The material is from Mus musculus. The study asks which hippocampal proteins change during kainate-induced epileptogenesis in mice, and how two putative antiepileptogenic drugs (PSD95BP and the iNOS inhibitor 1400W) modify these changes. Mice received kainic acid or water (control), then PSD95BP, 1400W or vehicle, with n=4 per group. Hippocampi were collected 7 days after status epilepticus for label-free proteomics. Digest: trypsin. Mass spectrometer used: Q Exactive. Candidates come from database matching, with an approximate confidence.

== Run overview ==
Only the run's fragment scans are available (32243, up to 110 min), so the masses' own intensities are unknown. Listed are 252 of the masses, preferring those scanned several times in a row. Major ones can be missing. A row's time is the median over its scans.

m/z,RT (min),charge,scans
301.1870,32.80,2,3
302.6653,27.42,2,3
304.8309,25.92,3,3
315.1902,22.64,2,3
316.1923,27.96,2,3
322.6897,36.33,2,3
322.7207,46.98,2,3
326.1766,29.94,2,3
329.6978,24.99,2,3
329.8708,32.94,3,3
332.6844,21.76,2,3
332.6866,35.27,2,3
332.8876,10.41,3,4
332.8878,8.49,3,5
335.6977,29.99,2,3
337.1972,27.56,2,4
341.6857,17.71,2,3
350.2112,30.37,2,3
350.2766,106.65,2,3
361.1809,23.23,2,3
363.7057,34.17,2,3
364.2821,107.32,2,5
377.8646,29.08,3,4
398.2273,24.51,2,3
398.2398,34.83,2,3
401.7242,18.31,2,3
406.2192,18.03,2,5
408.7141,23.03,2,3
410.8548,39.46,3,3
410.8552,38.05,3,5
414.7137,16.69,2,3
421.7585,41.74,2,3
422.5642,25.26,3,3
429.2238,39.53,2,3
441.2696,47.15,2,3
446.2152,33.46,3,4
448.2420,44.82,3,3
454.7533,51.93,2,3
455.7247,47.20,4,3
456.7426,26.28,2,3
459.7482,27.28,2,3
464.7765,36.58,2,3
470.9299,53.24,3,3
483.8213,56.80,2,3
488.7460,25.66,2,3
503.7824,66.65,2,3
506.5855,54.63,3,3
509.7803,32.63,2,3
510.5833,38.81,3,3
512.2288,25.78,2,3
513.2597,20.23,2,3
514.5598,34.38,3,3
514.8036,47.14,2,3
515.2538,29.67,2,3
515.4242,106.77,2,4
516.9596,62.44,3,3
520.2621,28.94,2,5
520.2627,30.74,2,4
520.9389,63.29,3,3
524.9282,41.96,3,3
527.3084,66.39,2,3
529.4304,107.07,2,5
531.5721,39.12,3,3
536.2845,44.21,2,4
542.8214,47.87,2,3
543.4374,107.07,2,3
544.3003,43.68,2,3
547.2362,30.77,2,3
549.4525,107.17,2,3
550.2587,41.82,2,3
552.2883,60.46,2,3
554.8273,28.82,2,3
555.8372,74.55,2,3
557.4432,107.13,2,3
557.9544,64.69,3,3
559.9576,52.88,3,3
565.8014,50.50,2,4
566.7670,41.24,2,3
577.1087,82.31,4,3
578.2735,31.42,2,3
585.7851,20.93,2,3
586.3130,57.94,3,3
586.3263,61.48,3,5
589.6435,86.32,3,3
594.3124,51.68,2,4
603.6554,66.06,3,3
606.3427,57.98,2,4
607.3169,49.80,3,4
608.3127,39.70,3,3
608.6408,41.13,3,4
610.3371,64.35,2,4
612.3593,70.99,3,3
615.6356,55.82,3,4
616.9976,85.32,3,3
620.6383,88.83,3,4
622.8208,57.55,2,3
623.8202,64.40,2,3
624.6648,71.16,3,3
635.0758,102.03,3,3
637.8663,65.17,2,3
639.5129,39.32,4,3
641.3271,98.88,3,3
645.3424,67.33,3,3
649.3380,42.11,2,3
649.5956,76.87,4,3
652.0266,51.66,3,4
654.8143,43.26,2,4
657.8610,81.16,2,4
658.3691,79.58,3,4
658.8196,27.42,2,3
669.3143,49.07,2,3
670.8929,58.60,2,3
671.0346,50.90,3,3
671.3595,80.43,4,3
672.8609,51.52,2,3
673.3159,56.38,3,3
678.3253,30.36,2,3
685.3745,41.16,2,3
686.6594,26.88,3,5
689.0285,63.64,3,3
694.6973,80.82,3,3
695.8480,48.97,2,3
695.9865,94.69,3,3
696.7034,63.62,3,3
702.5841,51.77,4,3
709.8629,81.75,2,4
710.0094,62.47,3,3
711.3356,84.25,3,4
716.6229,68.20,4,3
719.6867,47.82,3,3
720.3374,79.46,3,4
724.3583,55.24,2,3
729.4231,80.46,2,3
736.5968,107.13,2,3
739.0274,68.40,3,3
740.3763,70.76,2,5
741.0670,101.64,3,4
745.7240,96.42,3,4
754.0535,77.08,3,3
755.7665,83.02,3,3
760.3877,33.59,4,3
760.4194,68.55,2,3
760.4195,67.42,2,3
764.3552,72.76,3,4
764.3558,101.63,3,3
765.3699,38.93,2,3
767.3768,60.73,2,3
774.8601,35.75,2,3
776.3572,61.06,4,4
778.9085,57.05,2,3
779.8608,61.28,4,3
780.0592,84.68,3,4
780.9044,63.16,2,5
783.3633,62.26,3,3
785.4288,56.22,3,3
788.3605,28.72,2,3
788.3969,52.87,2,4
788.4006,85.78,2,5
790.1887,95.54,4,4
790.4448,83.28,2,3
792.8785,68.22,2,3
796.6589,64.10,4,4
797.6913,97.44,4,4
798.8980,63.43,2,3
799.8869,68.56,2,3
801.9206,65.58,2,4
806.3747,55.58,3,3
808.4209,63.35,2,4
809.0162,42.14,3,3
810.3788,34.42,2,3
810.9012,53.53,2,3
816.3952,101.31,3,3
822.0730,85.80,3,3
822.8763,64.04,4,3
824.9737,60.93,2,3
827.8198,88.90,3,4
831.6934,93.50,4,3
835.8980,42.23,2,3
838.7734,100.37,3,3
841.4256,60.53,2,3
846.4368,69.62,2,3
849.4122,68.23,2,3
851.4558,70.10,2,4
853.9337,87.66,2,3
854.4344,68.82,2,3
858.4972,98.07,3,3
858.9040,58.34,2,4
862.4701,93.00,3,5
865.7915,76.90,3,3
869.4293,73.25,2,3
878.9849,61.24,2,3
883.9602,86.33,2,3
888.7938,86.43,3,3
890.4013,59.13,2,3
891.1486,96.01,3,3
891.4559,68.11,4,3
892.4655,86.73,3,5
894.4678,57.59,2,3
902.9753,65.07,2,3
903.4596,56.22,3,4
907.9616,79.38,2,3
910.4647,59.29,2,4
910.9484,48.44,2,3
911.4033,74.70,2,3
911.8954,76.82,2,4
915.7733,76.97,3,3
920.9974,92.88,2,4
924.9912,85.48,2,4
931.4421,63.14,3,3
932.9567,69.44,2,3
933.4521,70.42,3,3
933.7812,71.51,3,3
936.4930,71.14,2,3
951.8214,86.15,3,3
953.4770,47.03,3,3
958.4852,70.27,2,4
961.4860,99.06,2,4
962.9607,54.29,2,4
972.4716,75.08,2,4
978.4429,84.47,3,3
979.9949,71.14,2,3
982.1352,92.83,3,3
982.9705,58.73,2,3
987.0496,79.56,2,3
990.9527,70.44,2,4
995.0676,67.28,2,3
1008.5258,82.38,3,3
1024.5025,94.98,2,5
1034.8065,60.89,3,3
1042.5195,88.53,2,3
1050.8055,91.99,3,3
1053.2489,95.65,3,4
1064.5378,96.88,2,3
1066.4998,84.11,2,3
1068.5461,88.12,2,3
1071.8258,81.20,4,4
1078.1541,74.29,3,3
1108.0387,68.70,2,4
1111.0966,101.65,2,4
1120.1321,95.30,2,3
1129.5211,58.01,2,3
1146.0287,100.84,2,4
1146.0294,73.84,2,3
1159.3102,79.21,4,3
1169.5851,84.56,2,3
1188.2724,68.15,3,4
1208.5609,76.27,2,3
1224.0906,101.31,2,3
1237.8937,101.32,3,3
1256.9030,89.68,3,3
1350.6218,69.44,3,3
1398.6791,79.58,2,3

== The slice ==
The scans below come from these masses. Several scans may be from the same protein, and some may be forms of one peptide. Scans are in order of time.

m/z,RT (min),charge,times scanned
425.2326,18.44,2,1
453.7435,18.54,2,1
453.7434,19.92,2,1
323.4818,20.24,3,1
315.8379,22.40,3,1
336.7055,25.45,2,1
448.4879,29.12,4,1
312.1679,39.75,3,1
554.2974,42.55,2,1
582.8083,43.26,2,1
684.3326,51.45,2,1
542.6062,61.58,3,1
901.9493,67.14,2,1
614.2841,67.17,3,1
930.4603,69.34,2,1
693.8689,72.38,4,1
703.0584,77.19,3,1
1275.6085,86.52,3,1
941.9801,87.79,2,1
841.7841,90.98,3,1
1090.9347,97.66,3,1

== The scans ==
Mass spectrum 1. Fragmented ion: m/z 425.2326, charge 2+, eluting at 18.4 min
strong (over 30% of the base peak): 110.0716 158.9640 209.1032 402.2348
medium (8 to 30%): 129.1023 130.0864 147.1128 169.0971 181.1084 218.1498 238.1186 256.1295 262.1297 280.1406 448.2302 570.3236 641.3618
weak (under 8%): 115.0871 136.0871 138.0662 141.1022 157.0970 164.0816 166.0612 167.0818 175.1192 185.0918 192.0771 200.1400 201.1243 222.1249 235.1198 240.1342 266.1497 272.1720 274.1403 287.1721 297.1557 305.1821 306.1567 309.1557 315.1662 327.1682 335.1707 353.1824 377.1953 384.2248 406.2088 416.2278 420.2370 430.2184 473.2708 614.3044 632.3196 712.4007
Peak annotations: 147.1128 is y_1, 218.1498 is y_2, 305.1821 is y_3, 402.2348 is y_4, 473.2708 is y_5, 570.3236 is y_6, 641.3618 is y_7, 712.4007 is y_8, 209.1032 is b_2, 280.1406 is b_3, 377.1953 is b_4, 448.2302 is b_5, 632.3196 is b_7, 129.1023 is y_1-H2O, 130.0864 is y_1-NH3, 200.1400 is y_2-H2O, 201.1243 is y_2-NH3, 287.1721 is y_3-H2O, 384.2248 is y_4-H2O, 262.1297 is b_3-H2O, 430.2184 is b_5-H2O, 614.3044 is b_7-H2O, 181.1084 is a_2, 420.2370 is a_5, 416.2278 is parent-H2O 2+, 141.1022 is int(AP-CO), 157.0970 is int(PS-CO), 167.0818 is int(PS-H2O), 169.0971 is int(AP), 185.0918 is int(PS), 238.1186 is int(APS-H2O), 240.1342 is int(AAP), 256.1295 is int(APS), 266.1497 is int(PAP), 327.1682 is int(APSA), 353.1824 is int(PAPS), 110.0716 is imm(H)
Rank 1: HAAPAPSAK [almost certain, 99%]
Protein: Dihydropyrimidinase-related protein 1 (Crmp1, P97427)

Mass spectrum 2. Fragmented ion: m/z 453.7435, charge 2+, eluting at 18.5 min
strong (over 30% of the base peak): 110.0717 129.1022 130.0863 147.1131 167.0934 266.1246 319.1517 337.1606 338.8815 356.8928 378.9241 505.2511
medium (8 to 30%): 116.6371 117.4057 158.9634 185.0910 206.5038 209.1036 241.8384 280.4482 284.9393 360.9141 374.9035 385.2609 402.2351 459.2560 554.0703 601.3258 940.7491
Peak annotations: 147.1131 is y_1, 402.2351 is y_4, 266.1246 is b_2, 337.1606 is b_3, 505.2511 is b_5, 129.1022 is y_1-H2O, 130.0863 is y_1-NH3, 319.1517 is b_3-H2O, 167.0934 is a_1, 185.0910 is int(PS), 110.0717 is imm(H)
Rank 1: [Carbamidomethyl]-HAAPAPSAK [about even, 45%]; alternatively H[Carbamidomethyl]AAPAPSAK [less likely, 25%]
Protein: Dihydropyrimidinase-related protein 1 (Crmp1, P97427), if the peptide is right

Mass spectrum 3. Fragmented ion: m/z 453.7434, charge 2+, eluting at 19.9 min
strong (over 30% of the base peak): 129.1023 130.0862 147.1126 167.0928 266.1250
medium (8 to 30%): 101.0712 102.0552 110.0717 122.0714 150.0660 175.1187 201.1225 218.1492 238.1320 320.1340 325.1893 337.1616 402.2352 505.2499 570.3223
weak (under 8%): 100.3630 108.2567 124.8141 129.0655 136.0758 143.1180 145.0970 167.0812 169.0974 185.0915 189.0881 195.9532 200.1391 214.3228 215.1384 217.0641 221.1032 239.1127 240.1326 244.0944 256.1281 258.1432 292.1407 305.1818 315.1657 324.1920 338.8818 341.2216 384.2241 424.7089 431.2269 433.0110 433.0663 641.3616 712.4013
Relative to scan 1, this peptide measures about 57.02 Da heavier. Recurring here: scan 1's y_1, y_2, y_3, y_4, y_6, y_7 and y_8. Moved by the same mass: scan 1's b_2 to 266.1250, b_3 to 337.1616, b_5 to 505.2499.
Peak annotations: 147.1126 is y_1, 218.1492 is y_2, 305.1818 is y_3, 402.2352 is y_4, 570.3223 is y_6, 641.3616 is y_7, 712.4013 is y_8, 266.1250 is b_2, 337.1616 is b_3, 505.2499 is b_5, 129.1023 is y_1-H2O, 130.0862 is y_1-NH3, 200.1391 is y_2-H2O, 201.1225 is y_2-NH3, 384.2241 is y_4-H2O, 167.0928 is a_1, 238.1320 is a_2, 167.0812 is int(PS-H2O), 169.0974 is int(AP), 185.0915 is int(PS), 240.1326 is int(AAP), 256.1281 is int(APS), 110.0717 is imm(H)
Rank 1: [Carbamidomethyl]-HAAPAPSAK [more likely than not, 80%]; alternatively H[Carbamidomethyl]AAPAPSAK [less likely, 10%]
Protein: Dihydropyrimidinase-related protein 1 (Crmp1, P97427)

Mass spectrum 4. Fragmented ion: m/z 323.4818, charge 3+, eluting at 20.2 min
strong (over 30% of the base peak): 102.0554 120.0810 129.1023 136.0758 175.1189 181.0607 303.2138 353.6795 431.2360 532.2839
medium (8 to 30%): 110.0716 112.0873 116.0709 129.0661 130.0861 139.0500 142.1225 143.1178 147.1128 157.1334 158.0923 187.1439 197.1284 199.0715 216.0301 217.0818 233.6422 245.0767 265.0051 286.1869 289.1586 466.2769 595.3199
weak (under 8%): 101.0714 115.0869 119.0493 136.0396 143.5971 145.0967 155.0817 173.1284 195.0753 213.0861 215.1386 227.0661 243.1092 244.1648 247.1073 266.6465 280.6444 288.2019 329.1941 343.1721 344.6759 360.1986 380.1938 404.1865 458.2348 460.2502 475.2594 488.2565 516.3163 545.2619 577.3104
Peak annotations: 175.1189 is y_1, 303.2138 is y_2, 466.2769 is y_3, 233.6422 is y_3 2+, 595.3199 is y_4, 245.0767 is b_2, 158.0923 is y_1-NH3, 286.1869 is y_2-NH3, 143.5971 is y_2-NH3 2+, 577.3104 is y_4-H2O, 289.1586 is y_4-H2O 2+, 353.6795 is y_5-H2O 2+, 227.0661 is b_2-H2O, 102.0554 is a_1, 217.0818 is a_2, 112.0873 is imm(R-NH3), 136.0758 is imm(Y)
Rank 1: EDEEYKR [almost certain, 99%]
Protein: Acetyl-CoA acetyltransferase, mitochondrial (Acat1, Q8QZT1)

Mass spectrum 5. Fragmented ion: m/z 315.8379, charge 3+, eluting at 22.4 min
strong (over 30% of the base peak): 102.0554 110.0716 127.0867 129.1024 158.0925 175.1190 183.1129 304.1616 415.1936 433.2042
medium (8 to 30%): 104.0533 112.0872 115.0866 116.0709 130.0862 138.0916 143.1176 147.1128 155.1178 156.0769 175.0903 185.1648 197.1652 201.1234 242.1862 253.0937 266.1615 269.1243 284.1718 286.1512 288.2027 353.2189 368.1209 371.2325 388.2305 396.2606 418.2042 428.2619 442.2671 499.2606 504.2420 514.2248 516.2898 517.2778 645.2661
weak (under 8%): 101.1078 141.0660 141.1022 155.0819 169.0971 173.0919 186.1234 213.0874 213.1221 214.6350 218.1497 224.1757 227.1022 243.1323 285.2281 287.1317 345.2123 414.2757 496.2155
Peak annotations: 175.1190 is y_1, 304.1616 is y_2, 433.2042 is y_3, 504.2420 is y_4, 242.1862 is b_2, 371.2325 is b_3, 442.2671 is b_4, 158.0925 is y_1-NH3, 286.1512 is y_2-H2O, 287.1317 is y_2-NH3, 415.1936 is y_3-H2O, 224.1757 is b_2-H2O, 353.2189 is b_3-H2O, 213.1221 is b_4-NH3 2+, 101.1078 is a_1, 102.0554 is imm(E), 112.0872 is imm(R-NH3)
Rank 1: KLEAAEER [almost certain, 99%]
Protein: Stathmin (Stmn1, P54227) (or a close relative)

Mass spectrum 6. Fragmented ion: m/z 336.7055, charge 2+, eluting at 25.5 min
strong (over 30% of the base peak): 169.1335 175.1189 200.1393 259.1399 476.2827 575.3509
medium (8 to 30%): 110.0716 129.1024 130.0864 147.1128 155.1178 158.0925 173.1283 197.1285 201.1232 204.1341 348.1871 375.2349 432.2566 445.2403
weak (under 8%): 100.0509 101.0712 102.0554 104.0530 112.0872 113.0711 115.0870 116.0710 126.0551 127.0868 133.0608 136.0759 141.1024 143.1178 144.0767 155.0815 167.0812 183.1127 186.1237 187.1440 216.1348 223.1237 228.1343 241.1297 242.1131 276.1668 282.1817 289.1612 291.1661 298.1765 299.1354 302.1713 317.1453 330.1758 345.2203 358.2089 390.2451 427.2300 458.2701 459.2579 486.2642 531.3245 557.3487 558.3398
Peak annotations: 147.1128 is y_1, 291.1661 is y_3, 348.1871 is y_4, 476.2827 is y_5, 575.3509 is y_6, 197.1285 is b_2, 129.1024 is y_1-H2O, 130.0864 is y_1-NH3, 216.1348 is y_2-H2O, 330.1758 is y_4-H2O, 458.2701 is y_5-H2O, 459.2579 is y_5-NH3, 183.1127 is b_4-NH3 2+, 169.1335 is a_2, 186.1237 is int(KG)
Rank 1: PVKGGSK [almost certain, 98%]
Protein: CD9 antigen (Cd9, P40240)

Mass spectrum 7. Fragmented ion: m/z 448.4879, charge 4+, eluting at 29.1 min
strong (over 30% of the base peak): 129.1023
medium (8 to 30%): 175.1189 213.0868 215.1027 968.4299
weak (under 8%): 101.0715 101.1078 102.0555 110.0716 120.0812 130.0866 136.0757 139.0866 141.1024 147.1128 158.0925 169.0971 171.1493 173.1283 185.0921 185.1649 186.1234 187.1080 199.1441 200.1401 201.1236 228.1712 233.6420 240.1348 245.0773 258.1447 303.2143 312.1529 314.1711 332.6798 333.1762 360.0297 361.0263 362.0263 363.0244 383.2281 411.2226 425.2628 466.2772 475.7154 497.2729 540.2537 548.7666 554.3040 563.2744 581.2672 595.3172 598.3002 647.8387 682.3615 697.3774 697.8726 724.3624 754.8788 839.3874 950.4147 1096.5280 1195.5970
Relative to scan 4, this peptide measures about 822.50 Da heavier. Recurring here: that scan's y_1, y_2, y_3, y_3 2+ and y_4.
Peak annotations: 175.1189 is y_1, 303.2143 is y_2, 466.2772 is y_3, 233.6420 is y_3 2+, 595.3172 is y_4, 724.3624 is y_5, 839.3874 is y_6, 968.4299 is y_7, 1096.5280 is y_8, 548.7666 is y_8 2+, 1195.5970 is y_9, 598.3002 is y_9 2+, 647.8387 is y_10 2+, 697.3774 is y_11 2+, 754.8788 is y_12 2+, 186.1234 is b_2, 497.2729 is b_5, 158.0925 is y_1-NH3, 950.4147 is y_7-H2O, 475.7154 is y_7-H2O 2+, 540.2537 is y_8-NH3 2+, 169.0971 is b_2-NH3, 240.1348 is b_5-H2O 2+, 312.1529 is int(PDV), 314.1711 is int(DVV), 411.2226 is int(PDVV), 101.1078 is imm(K), 102.0555 is imm(E), 136.0757 is imm(Y), 697.8726 is y_11 2+ isotope
Rank 1: GKPDVVVKEDEEYKR [almost certain, 99%]
Protein: Acetyl-CoA acetyltransferase, mitochondrial (Acat1, Q8QZT1)

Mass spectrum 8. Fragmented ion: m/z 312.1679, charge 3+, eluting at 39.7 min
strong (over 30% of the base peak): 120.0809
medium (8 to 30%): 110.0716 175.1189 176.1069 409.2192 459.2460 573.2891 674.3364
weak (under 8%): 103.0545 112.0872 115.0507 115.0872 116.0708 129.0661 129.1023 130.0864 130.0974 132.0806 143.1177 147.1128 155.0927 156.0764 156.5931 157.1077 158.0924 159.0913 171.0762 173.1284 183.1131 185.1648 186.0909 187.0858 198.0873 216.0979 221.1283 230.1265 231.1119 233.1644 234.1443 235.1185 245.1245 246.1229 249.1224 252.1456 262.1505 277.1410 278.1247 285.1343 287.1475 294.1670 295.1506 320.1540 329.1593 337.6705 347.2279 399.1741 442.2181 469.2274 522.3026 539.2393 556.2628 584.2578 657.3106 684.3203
Peak annotations: 175.1189 is y_1, 156.5931 is y_2 2+, 459.2460 is y_3, 230.1265 is y_3 2+, 573.2891 is y_4, 287.1475 is y_4 2+, 674.3364 is y_5, 337.6705 is y_5 2+, 157.1077 is y_1-H2O, 158.0924 is y_1-NH3, 294.1670 is y_2-H2O, 295.1506 is y_2-NH3, 442.2181 is y_3-NH3, 556.2628 is y_4-NH3, 657.3106 is y_5-NH3, 329.1593 is y_5-NH3 2+, 233.1644 is a_2, 198.0873 is int(TN-H2O), 216.0979 is int(TN), 221.1283 is int(FT-CO), 231.1119 is int(FT-H2O), 249.1224 is int(FT), 285.1343 is int(FH), 399.1741 is int(NFH), 110.0716 is imm(H), 112.0872 is imm(R-NH3), 120.0809 is imm(F)
Rank 1: LFTNFHR [almost certain, 99%]
Protein: Phosphatidylinositol transfer protein alpha isoform (Pitpna, P53810)

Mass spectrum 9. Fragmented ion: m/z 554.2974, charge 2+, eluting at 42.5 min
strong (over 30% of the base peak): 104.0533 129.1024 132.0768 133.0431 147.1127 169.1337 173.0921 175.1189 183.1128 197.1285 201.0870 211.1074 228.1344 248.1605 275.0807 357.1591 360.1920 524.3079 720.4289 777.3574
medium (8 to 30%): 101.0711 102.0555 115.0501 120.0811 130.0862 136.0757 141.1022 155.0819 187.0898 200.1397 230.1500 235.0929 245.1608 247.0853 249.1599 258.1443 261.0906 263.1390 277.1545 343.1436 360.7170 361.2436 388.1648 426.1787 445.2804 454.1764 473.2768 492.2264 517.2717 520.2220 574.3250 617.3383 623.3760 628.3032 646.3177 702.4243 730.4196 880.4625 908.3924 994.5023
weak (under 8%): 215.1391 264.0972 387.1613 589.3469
Peak annotations: 147.1127 is y_1, 248.1605 is y_2, 361.2436 is y_3, 524.3079 is y_4, 623.3760 is y_5, 720.4289 is y_6, 360.7170 is y_6 2+, 880.4625 is y_7, 994.5023 is y_8, 228.1344 is b_2, 388.1648 is b_3, 129.1024 is y_1-H2O, 130.0862 is y_1-NH3, 230.1500 is y_2-H2O, 702.4243 is y_6-H2O, 211.1074 is b_2-NH3, 200.1397 is a_2, 357.1591 is int(C[Carbamidomethyl]PV), 360.1920 is int(PVY), 473.2768 is int(PVYI), 520.2220 is int(C[Carbamidomethyl]PVY), 574.3250 is int(PVYIT), 133.0431 is imm(C(cam)), 136.0757 is imm(Y)
Rank 1: INC[Carbamidomethyl]PVYITK [almost certain, 99%]
Protein: Dihydropyrimidinase-related protein 1 (Crmp1, P97427)
Further peaks fit a co-eluting peptide: AEMMELNDR (2+), giving 175.1189 is y_1, 201.0870 is b_2, 517.2717 is y_4, 646.3177 is y_5, 777.3574 is y_6, 908.3924 is y_7

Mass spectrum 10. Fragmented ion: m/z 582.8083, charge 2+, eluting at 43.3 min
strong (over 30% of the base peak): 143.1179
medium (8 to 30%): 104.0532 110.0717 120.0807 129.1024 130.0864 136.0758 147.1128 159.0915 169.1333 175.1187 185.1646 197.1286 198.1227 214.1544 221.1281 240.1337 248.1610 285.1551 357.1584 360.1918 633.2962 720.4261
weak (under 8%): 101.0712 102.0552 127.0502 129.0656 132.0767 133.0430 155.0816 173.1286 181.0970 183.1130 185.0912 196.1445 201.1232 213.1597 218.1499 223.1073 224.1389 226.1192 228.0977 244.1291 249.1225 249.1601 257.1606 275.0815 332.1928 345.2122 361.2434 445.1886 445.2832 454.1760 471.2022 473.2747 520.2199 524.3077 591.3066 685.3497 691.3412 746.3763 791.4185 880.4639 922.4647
Compared with scan 9, the neutral mass is about 57.02 Da heavier. Recurring here: scan 9's y_1, y_2, y_3, y_4, y_6 and y_7. Shifted by that mass: that scan's b_2 to 285.1551, b_3 to 445.1886.
Peak annotations: 147.1128 is y_1, 248.1610 is y_2, 361.2434 is y_3, 524.3077 is y_4, 720.4261 is y_6, 880.4639 is y_7, 285.1551 is b_2, 445.1886 is b_3, 129.1024 is y_1-H2O, 130.0864 is y_1-NH3, 143.1179 is a_1, 257.1606 is a_2, 357.1584 is int(C[Carbamidomethyl]PV), 360.1918 is int(PVY), 471.2022 is int(NC[Carbamidomethyl]PV), 473.2747 is int(PVYI), 520.2199 is int(C[Carbamidomethyl]PVY), 133.0430 is imm(C(cam)), 136.0758 is imm(Y)
Rank 1: [Carbamidomethyl]-INC[Carbamidomethyl]PVYITK [more likely than not, 75%]
Protein: Dihydropyrimidinase-related protein 1 (Crmp1, P97427), if the peptide is right

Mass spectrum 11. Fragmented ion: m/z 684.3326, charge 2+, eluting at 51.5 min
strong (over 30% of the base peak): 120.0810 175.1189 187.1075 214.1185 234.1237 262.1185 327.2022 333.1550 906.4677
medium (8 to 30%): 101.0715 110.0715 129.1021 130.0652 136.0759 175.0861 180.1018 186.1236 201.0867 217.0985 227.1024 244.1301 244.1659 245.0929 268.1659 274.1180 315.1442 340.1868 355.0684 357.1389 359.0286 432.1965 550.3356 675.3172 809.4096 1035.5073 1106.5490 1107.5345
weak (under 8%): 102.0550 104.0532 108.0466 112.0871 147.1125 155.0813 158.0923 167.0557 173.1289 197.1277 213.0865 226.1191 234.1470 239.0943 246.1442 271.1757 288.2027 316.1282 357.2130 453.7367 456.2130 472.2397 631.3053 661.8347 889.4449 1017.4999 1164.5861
Peak annotations: 175.1189 is y_1, 288.2027 is y_2, 550.3356 is y_4, 809.4096 is y_7, 906.4677 is y_8, 453.7367 is y_8 2+, 1035.5073 is y_9, 1106.5490 is y_10, 262.1185 is b_2, 333.1550 is b_3, 158.0923 is y_1-NH3, 271.1757 is y_2-NH3, 889.4449 is y_8-NH3, 1017.4999 is y_9-H2O, 245.0929 is b_2-NH3, 315.1442 is b_3-H2O, 316.1282 is b_3-NH3, 234.1237 is a_2, 155.0813 is int(PG), 201.0867 is int(AE), 227.1024 is int(EP), 357.1389 is int(PGSD), 102.0550 is imm(E), 112.0871 is imm(R-NH3), 120.0810 is imm(F), 136.0759 is imm(Y)
Rank 1: NFAEPGSDVYLR [almost certain, 99%]
Protein: Glycogen debranching enzyme (Agl, F8VPN4)

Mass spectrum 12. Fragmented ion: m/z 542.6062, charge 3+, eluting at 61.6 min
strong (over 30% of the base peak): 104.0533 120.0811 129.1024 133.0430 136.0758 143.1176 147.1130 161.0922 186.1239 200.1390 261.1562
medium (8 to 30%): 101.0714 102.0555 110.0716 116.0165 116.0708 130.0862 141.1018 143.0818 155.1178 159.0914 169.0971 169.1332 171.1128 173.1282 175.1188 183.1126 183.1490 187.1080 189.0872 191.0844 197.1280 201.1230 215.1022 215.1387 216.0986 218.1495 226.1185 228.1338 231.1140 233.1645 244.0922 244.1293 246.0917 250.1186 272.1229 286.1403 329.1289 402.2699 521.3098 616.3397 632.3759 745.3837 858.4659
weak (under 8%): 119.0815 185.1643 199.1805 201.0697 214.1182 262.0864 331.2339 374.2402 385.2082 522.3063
Peak annotations: 147.1130 is y_1, 261.1562 is y_2, 374.2402 is y_3, 521.3098 is y_4, 215.1022 is b_2, 272.1229 is b_3, 385.2082 is b_4, 129.1024 is y_1-H2O, 130.0862 is y_1-NH3, 187.1080 is a_2, 244.1293 is a_3, 286.1403 is int(DGL), 120.0811 is imm(F), 133.0430 is imm(C(cam))
Rank 1: VDGLLTC[Carbamidomethyl]C[Carbamidomethyl]SVFINK [almost certain, 99%]
Protein: N(G),N(G)-dimethylarginine dimethylaminohydrolase 1 (Ddah1, Q9CWS0)

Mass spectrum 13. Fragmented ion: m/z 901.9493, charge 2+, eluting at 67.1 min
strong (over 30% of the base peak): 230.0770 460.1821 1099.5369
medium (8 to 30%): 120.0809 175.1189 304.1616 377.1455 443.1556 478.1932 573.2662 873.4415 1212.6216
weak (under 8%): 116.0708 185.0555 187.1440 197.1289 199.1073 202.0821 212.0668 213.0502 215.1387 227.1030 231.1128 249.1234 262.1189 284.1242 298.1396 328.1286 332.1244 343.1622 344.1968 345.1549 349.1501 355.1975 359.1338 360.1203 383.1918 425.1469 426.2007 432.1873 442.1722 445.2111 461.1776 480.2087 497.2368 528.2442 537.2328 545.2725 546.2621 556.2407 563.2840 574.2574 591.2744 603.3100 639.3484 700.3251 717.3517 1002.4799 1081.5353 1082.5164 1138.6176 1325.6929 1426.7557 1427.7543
Peak annotations: 175.1189 is y_1, 304.1616 is y_2, 603.3100 is y_5, 717.3517 is y_6, 873.4415 is y_8, 1002.4799 is y_9, 1099.5369 is y_10, 1212.6216 is y_11, 1426.7557 is y_13, 230.0770 is b_2, 377.1455 is b_3, 478.1932 is b_4, 591.2744 is b_5, 700.3251 is y_6-NH3, 1081.5353 is y_10-H2O, 1082.5164 is y_10-NH3, 212.0668 is b_2-H2O, 213.0502 is b_2-NH3, 359.1338 is b_3-H2O, 360.1203 is b_3-NH3, 460.1821 is b_4-H2O, 573.2662 is b_5-H2O, 202.0821 is a_2, 349.1501 is a_3, 563.2840 is a_5, 187.1440 is int(TL-CO), 197.1289 is int(TL-H2O), 199.1073 is int(PE-CO), 215.1387 is int(TL), 227.1030 is int(PE), 231.1128 is int(FT-H2O), 249.1234 is int(FT), 262.1189 is int(NF), 284.1242 is int(PEG), 383.1918 is int(PEGV), 497.2368 is int(PEGVN), 120.0809 is imm(F), 1427.7543 is y_13 isotope
Rank 1: DNFTLIPEGVNGIEER [almost certain, 99%]
Protein: Dihydropyrimidinase-related protein 1 (Crmp1, P97427) (or a close relative)

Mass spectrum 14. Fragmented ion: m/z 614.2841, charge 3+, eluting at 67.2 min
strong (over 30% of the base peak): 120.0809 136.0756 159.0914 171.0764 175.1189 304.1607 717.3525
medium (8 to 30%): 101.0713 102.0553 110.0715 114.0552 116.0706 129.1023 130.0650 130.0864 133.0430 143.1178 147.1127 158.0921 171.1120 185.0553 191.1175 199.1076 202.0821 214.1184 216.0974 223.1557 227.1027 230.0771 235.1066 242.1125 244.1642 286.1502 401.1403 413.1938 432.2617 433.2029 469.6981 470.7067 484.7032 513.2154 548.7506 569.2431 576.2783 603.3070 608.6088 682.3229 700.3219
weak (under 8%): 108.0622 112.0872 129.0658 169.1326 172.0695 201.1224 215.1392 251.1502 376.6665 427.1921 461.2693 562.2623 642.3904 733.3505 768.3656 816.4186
Relative to scan 13, the neutral mass is about 37.95 Da heavier. Recurring here: that scan's b_2, y_1, y_2, y_5 and y_6.
Peak annotations: 175.1189 is y_1, 304.1607 is y_2, 433.2029 is y_3, 603.3070 is y_5, 717.3525 is y_6, 816.4186 is y_7, 569.2431 is y_10 2+, 682.3229 is y_12 2+, 230.0771 is b_2, 158.0921 is y_1-NH3, 286.1502 is y_2-H2O, 700.3219 is y_6-NH3, 202.0821 is a_2, 608.6088 is parent-NH3 3+, 102.0553 is imm(E), 112.0872 is imm(R-NH3), 120.0809 is imm(F)
Rank 1: DNFTLIPEGVNGIEER with a calcium ion in place of two protons (+37.947 Da) (unlocalised) [highly likely, 90%]
Protein: Dihydropyrimidinase-related protein 1 (Crmp1, P97427) (or a close relative)

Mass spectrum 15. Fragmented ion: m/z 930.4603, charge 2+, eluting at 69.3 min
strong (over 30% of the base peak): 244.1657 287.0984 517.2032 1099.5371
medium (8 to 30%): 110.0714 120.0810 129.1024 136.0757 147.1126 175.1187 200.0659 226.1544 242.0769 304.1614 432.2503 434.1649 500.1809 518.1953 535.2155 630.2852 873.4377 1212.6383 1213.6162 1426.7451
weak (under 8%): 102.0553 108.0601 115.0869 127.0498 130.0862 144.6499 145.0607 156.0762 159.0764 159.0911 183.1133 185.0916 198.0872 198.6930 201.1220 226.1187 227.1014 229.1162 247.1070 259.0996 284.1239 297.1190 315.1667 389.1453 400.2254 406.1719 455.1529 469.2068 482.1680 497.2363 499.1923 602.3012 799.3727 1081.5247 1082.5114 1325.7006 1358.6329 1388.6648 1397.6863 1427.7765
Against scan 13, this peptide measures about 57.02 Da heavier. Recurring here: that scan's y_1, y_2, y_8, y_10, y_11 and y_13. Shifted by that mass: that scan's b_2 to 287.0984, b_3 to 434.1649, b_4 to 535.2155.
Peak annotations: 175.1187 is y_1, 304.1614 is y_2, 873.4377 is y_8, 1099.5371 is y_10, 1212.6383 is y_11, 1325.7006 is y_12, 1426.7451 is y_13, 287.0984 is b_2, 434.1649 is b_3, 535.2155 is b_4, 1081.5247 is y_10-H2O, 1082.5114 is y_10-NH3, 517.2032 is b_4-H2O, 518.1953 is b_4-NH3, 630.2852 is b_5-H2O, 145.0607 is a_1, 259.0996 is a_2, 406.1719 is a_3, 227.1014 is int(PE), 284.1239 is int(PEG), 497.2363 is int(PEGVN), 102.0553 is imm(E), 120.0810 is imm(F)
Rank 1: [Carbamidomethyl]-DNFTLIPEGVNGIEER [more likely than not, 75%]
Protein: Dihydropyrimidinase-related protein 1 (Crmp1, P97427) (or a close relative), if the peptide is right

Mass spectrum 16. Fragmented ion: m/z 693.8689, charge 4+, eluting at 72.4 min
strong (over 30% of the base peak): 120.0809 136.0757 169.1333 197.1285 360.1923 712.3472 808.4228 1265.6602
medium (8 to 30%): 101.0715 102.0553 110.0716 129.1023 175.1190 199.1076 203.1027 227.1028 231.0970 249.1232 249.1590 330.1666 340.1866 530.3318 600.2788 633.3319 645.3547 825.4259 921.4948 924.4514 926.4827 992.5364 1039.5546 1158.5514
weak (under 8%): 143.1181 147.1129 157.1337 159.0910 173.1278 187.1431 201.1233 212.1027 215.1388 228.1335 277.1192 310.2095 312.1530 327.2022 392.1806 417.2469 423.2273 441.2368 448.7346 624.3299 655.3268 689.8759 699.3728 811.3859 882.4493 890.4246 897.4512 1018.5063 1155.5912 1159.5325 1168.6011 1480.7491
Peak annotations: 175.1190 is y_1, 655.3268 is y_6, 712.3472 is y_7, 825.4259 is y_8, 926.4827 is y_9, 1039.5546 is y_10, 1168.6011 is y_11, 1265.6602 is y_12, 633.3319 is y_12 2+, 689.8759 is y_13 2+, 231.0970 is b_2, 330.1666 is b_3, 624.3299 is y_12-H2O 2+, 312.1530 is b_3-H2O, 1018.5063 is b_9-NH3, 203.1027 is a_2, 169.1333 is int(PV-CO), 187.1431 is int(TI-CO), 197.1285 is int(PV), 199.1076 is int(PE-CO), 215.1388 is int(TI), 227.1028 is int(PE), 228.1335 is int(LN), 310.2095 is int(IPV), 327.2022 is int(VLN), 340.1866 is int(LPE), 360.1923 is int(PVY), 441.2368 is int(PEIT), 699.3728 is int(PVYLPE), 101.0715 is imm(Q), 102.0553 is imm(E), 110.0716 is imm(H), 136.0757 is imm(Y)
Rank 1: TEVLNYTTIPVYLPEITIGAHQGSR [highly likely, 90%]
Protein: NADH dehydrogenase [ubiquinone] 1 alpha subcomplex subunit 10, mitochondrial (Ndufa10, Q99LC3)

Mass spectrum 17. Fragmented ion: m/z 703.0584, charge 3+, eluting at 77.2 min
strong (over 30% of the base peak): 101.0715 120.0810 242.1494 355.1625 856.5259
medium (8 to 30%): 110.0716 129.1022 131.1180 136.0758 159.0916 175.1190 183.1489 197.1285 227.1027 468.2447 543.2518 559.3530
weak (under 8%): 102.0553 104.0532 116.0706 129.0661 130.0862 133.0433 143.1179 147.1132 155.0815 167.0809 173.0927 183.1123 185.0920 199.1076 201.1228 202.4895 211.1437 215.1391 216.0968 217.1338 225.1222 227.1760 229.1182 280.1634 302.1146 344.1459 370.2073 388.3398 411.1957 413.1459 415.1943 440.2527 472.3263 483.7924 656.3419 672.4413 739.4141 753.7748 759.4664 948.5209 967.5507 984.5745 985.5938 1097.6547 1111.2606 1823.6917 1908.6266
Peak annotations: 175.1190 is y_1, 472.3263 is y_4, 559.3530 is y_5, 672.4413 is y_6, 759.4664 is y_7, 856.5259 is y_8, 984.5745 is y_9, 1097.6547 is y_10, 242.1494 is b_2, 543.2518 is b_4, 656.3419 is b_5, 967.5507 is y_9-NH3, 483.7924 is y_9-H2O 2+, 225.1222 is b_2-NH3, 411.1957 is b_3-NH3, 355.1625 is int(PEQ), 370.2073 is int(QIQ), 415.1943 is int(WDL), 468.2447 is int(LPEQ), 101.0715 is imm(Q), 102.0553 is imm(E), 159.0916 is imm(W)
Rank 1: LQWDLPEQIQPSISLALR [almost certain, 99%]
Protein: Palmitoyl thioesterase CPT1C (Cpt1c, Q8BGD5)

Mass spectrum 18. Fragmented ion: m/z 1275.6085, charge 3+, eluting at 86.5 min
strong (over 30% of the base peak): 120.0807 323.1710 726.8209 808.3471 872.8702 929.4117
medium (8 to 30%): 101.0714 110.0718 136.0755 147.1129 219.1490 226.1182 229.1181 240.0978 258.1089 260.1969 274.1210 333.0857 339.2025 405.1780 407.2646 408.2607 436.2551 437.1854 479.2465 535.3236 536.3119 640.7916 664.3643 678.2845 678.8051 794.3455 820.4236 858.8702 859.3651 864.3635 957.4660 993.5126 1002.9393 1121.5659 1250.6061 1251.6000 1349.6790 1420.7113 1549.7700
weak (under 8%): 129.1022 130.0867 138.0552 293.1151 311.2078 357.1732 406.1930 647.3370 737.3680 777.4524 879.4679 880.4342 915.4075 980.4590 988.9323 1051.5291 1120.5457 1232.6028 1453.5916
Peak annotations: 147.1129 is y_1, 260.1969 is y_2, 407.2646 is y_3, 536.3119 is y_4, 664.3643 is y_5, 777.4524 is y_6, 993.5126 is y_8, 1121.5659 is y_9, 1250.6061 is y_10, 1349.6790 is y_11, 1420.7113 is y_12, 1549.7700 is y_13, 129.1022 is y_1-H2O, 130.0867 is y_1-NH3, 647.3370 is y_5-NH3, 1232.6028 is y_10-H2O, 323.1710 is int(PPQ), 333.0857 is int(C[Carbamidomethyl]GD), 339.2025 is int(PQI), 357.1732 is int(VEQ), 405.1780 is int(QEF), 406.1930 is int(YEL), 436.2551 is int(PPQI), 535.3236 is int(PPQIV), 101.0714 is imm(Q), 110.0718 is imm(H), 120.0807 is imm(F), 136.0755 is imm(Y)
Rank 1: ATPPQIVNGNHYC[Carbamidomethyl]GDYELFVEAVEQDTLQEFLK [highly likely, 90%]
Protein: SH3 domain-binding glutamic acid-rich-like protein 3 (Sh3bgrl3, Q91VW3)

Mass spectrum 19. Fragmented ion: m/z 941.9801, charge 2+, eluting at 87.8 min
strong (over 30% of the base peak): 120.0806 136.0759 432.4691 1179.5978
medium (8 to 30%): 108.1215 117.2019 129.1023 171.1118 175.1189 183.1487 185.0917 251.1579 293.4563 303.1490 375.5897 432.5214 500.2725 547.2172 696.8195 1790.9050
Peak annotations: 175.1189 is y_1, 1179.5978 is y_10, 171.1118 is b_2, 120.0806 is imm(F), 136.0759 is imm(Y)
Rank 1: LGAADLYPLFAC[Carbamidomethyl]MLTAR [about even, 60%]
Protein: AarF domain-containing protein kinase 1 (Adck1, Q9D0L4), if the peptide is right

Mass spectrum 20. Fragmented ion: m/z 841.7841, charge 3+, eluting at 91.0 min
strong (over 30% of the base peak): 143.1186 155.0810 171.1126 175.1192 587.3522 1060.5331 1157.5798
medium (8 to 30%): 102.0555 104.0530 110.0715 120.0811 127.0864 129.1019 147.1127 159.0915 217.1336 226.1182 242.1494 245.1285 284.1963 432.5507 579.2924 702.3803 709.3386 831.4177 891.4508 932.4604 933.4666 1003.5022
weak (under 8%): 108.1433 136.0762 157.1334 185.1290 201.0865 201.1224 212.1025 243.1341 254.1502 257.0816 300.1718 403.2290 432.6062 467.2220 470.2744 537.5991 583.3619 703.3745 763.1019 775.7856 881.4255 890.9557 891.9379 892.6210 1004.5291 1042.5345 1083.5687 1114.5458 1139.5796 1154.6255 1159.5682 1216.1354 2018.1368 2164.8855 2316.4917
Peak annotations: 175.1192 is y_1, 403.2290 is y_3, 587.3522 is y_5, 702.3803 is y_6, 831.4177 is y_7, 932.4604 is y_8, 1003.5022 is y_9, 1060.5331 is y_10, 1157.5798 is y_11, 579.2924 is y_11 2+, 171.1126 is b_2, 284.1963 is b_3, 470.2744 is b_4, 583.3619 is b_5, 1083.5687 is b_9, 1139.5796 is y_11-H2O, 143.1186 is a_2, 127.0864 is int(PG-CO), 155.0810 is int(PG), 157.1334 is int(AL-CO), 185.1290 is int(AL), 201.0865 is int(EA), 226.1182 is int(PGA), 243.1341 is int(LE), 254.1502 is int(VPG), 300.1718 is int(LW), 102.0555 is imm(E), 159.0915 is imm(W)
Rank 1: GLLWLLEEEALVPGATEDALLDR [almost certain, 99%]
Protein: Unconventional myosin-XVIIIa (Myo18a, Q9JMH9)

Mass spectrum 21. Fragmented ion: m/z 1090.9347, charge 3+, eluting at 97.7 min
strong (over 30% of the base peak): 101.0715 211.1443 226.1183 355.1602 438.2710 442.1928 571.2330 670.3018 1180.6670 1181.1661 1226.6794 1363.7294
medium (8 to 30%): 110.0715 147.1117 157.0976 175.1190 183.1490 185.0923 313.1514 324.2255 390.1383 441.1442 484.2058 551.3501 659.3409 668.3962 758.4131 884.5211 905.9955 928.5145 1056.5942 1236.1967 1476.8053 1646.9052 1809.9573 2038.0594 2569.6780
Peak annotations: 175.1190 is y_1, 659.3409 is y_5, 758.4131 is y_6, 928.5145 is y_8, 1056.5942 is y_9, 1226.6794 is y_11, 1363.7294 is y_12, 1476.8053 is y_13, 1646.9052 is y_15, 1180.6670 is y_21 2+, 185.0923 is b_2, 313.1514 is b_3, 442.1928 is b_4, 571.2330 is b_5, 670.3018 is b_6, 1236.1967 is y_22-NH3 2+, 157.0976 is a_2, 183.1490 is int(PL-CO), 211.1443 is int(PL), 226.1183 is int(PQ), 324.2255 is int(PLI), 355.1602 is int(PQE), 438.2710 is int(VLQP), 551.3501 is int(PLINL), 101.0715 is imm(Q), 110.0715 is imm(H), 1181.1661 is y_21 2+ isotope
Rank 1: SPQEEVLQPLINLYGLLHGLQAVVVQQER [almost certain, 99%]
Protein: Rho guanine nucleotide exchange factor 2 (Arhgef2, Q60875)

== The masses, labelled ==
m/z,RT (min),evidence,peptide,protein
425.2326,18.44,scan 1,HAAPAPSAK,Crmp1
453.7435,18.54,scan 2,[Carbamidomethyl]-HAAPAPSAK (only a guess),"Crmp1, if the peptide is right"
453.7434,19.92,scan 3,[Carbamidomethyl]-HAAPAPSAK (site uncertain),Crmp1
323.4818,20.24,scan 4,EDEEYKR,Acat1
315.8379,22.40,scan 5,KLEAAEER,Stmn1 (or a close relative)
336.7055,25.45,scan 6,PVKGGSK,Cd9
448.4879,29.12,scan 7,GKPDVVVKEDEEYKR,Acat1
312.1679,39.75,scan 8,LFTNFHR,Pitpna
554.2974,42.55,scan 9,INC[Carbamidomethyl]PVYITK,Crmp1
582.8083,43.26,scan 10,[Carbamidomethyl]-INC[Carbamidomethyl]PVYITK (uncertain),"Crmp1, if the peptide is right"
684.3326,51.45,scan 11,NFAEPGSDVYLR,Agl
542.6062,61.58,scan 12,VDGLLTC[Carbamidomethyl]C[Carbamidomethyl]SVFINK,Ddah1
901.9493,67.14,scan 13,DNFTLIPEGVNGIEER,Crmp1 (or a close relative)
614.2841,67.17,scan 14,DNFTLIPEGVNGIEER with a calcium ion in place of two protons (+37.947 Da) (unlocalised),Crmp1 (or a close relative)
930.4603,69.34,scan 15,[Carbamidomethyl]-DNFTLIPEGVNGIEER (uncertain),"Crmp1 (or a close relative), if the peptide is right"
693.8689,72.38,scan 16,TEVLNYTTIPVYLPEITIGAHQGSR,Ndufa10
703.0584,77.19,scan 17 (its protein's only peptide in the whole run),LQWDLPEQIQPSISLALR,Cpt1c (rests on one peptide)
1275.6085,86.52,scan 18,ATPPQIVNGNHYC[Carbamidomethyl]GDYELFVEAVEQDTLQEFLK,Sh3bgrl3
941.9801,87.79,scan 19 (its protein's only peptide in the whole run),LGAADLYPLFAC[Carbamidomethyl]MLTAR (uncertain),"Adck1, if the peptide is right (rests on one peptide)"
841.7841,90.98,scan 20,GLLWLLEEEALVPGATEDALLDR,Myo18a
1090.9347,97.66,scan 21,SPQEEVLQPLINLYGLLHGLQAVVVQQER,Arhgef2

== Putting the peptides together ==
- Scans 1, 3, 9, 13 and 14: 3 peptides of Dihydropyrimidinase-related protein 1 (Crmp1, P97427). These scans cover residues 246-254, 346-361 and 512-520 of its 572 residues. 1 of the peptides could also come from a close relative. Scans 2, 10 and 15 may belong here too.
- Scans 4 and 7: 2 peptides of Acetyl-CoA acetyltransferase, mitochondrial (Acat1, Q8QZT1). These scans cover residues 241-255 of its 424 residues.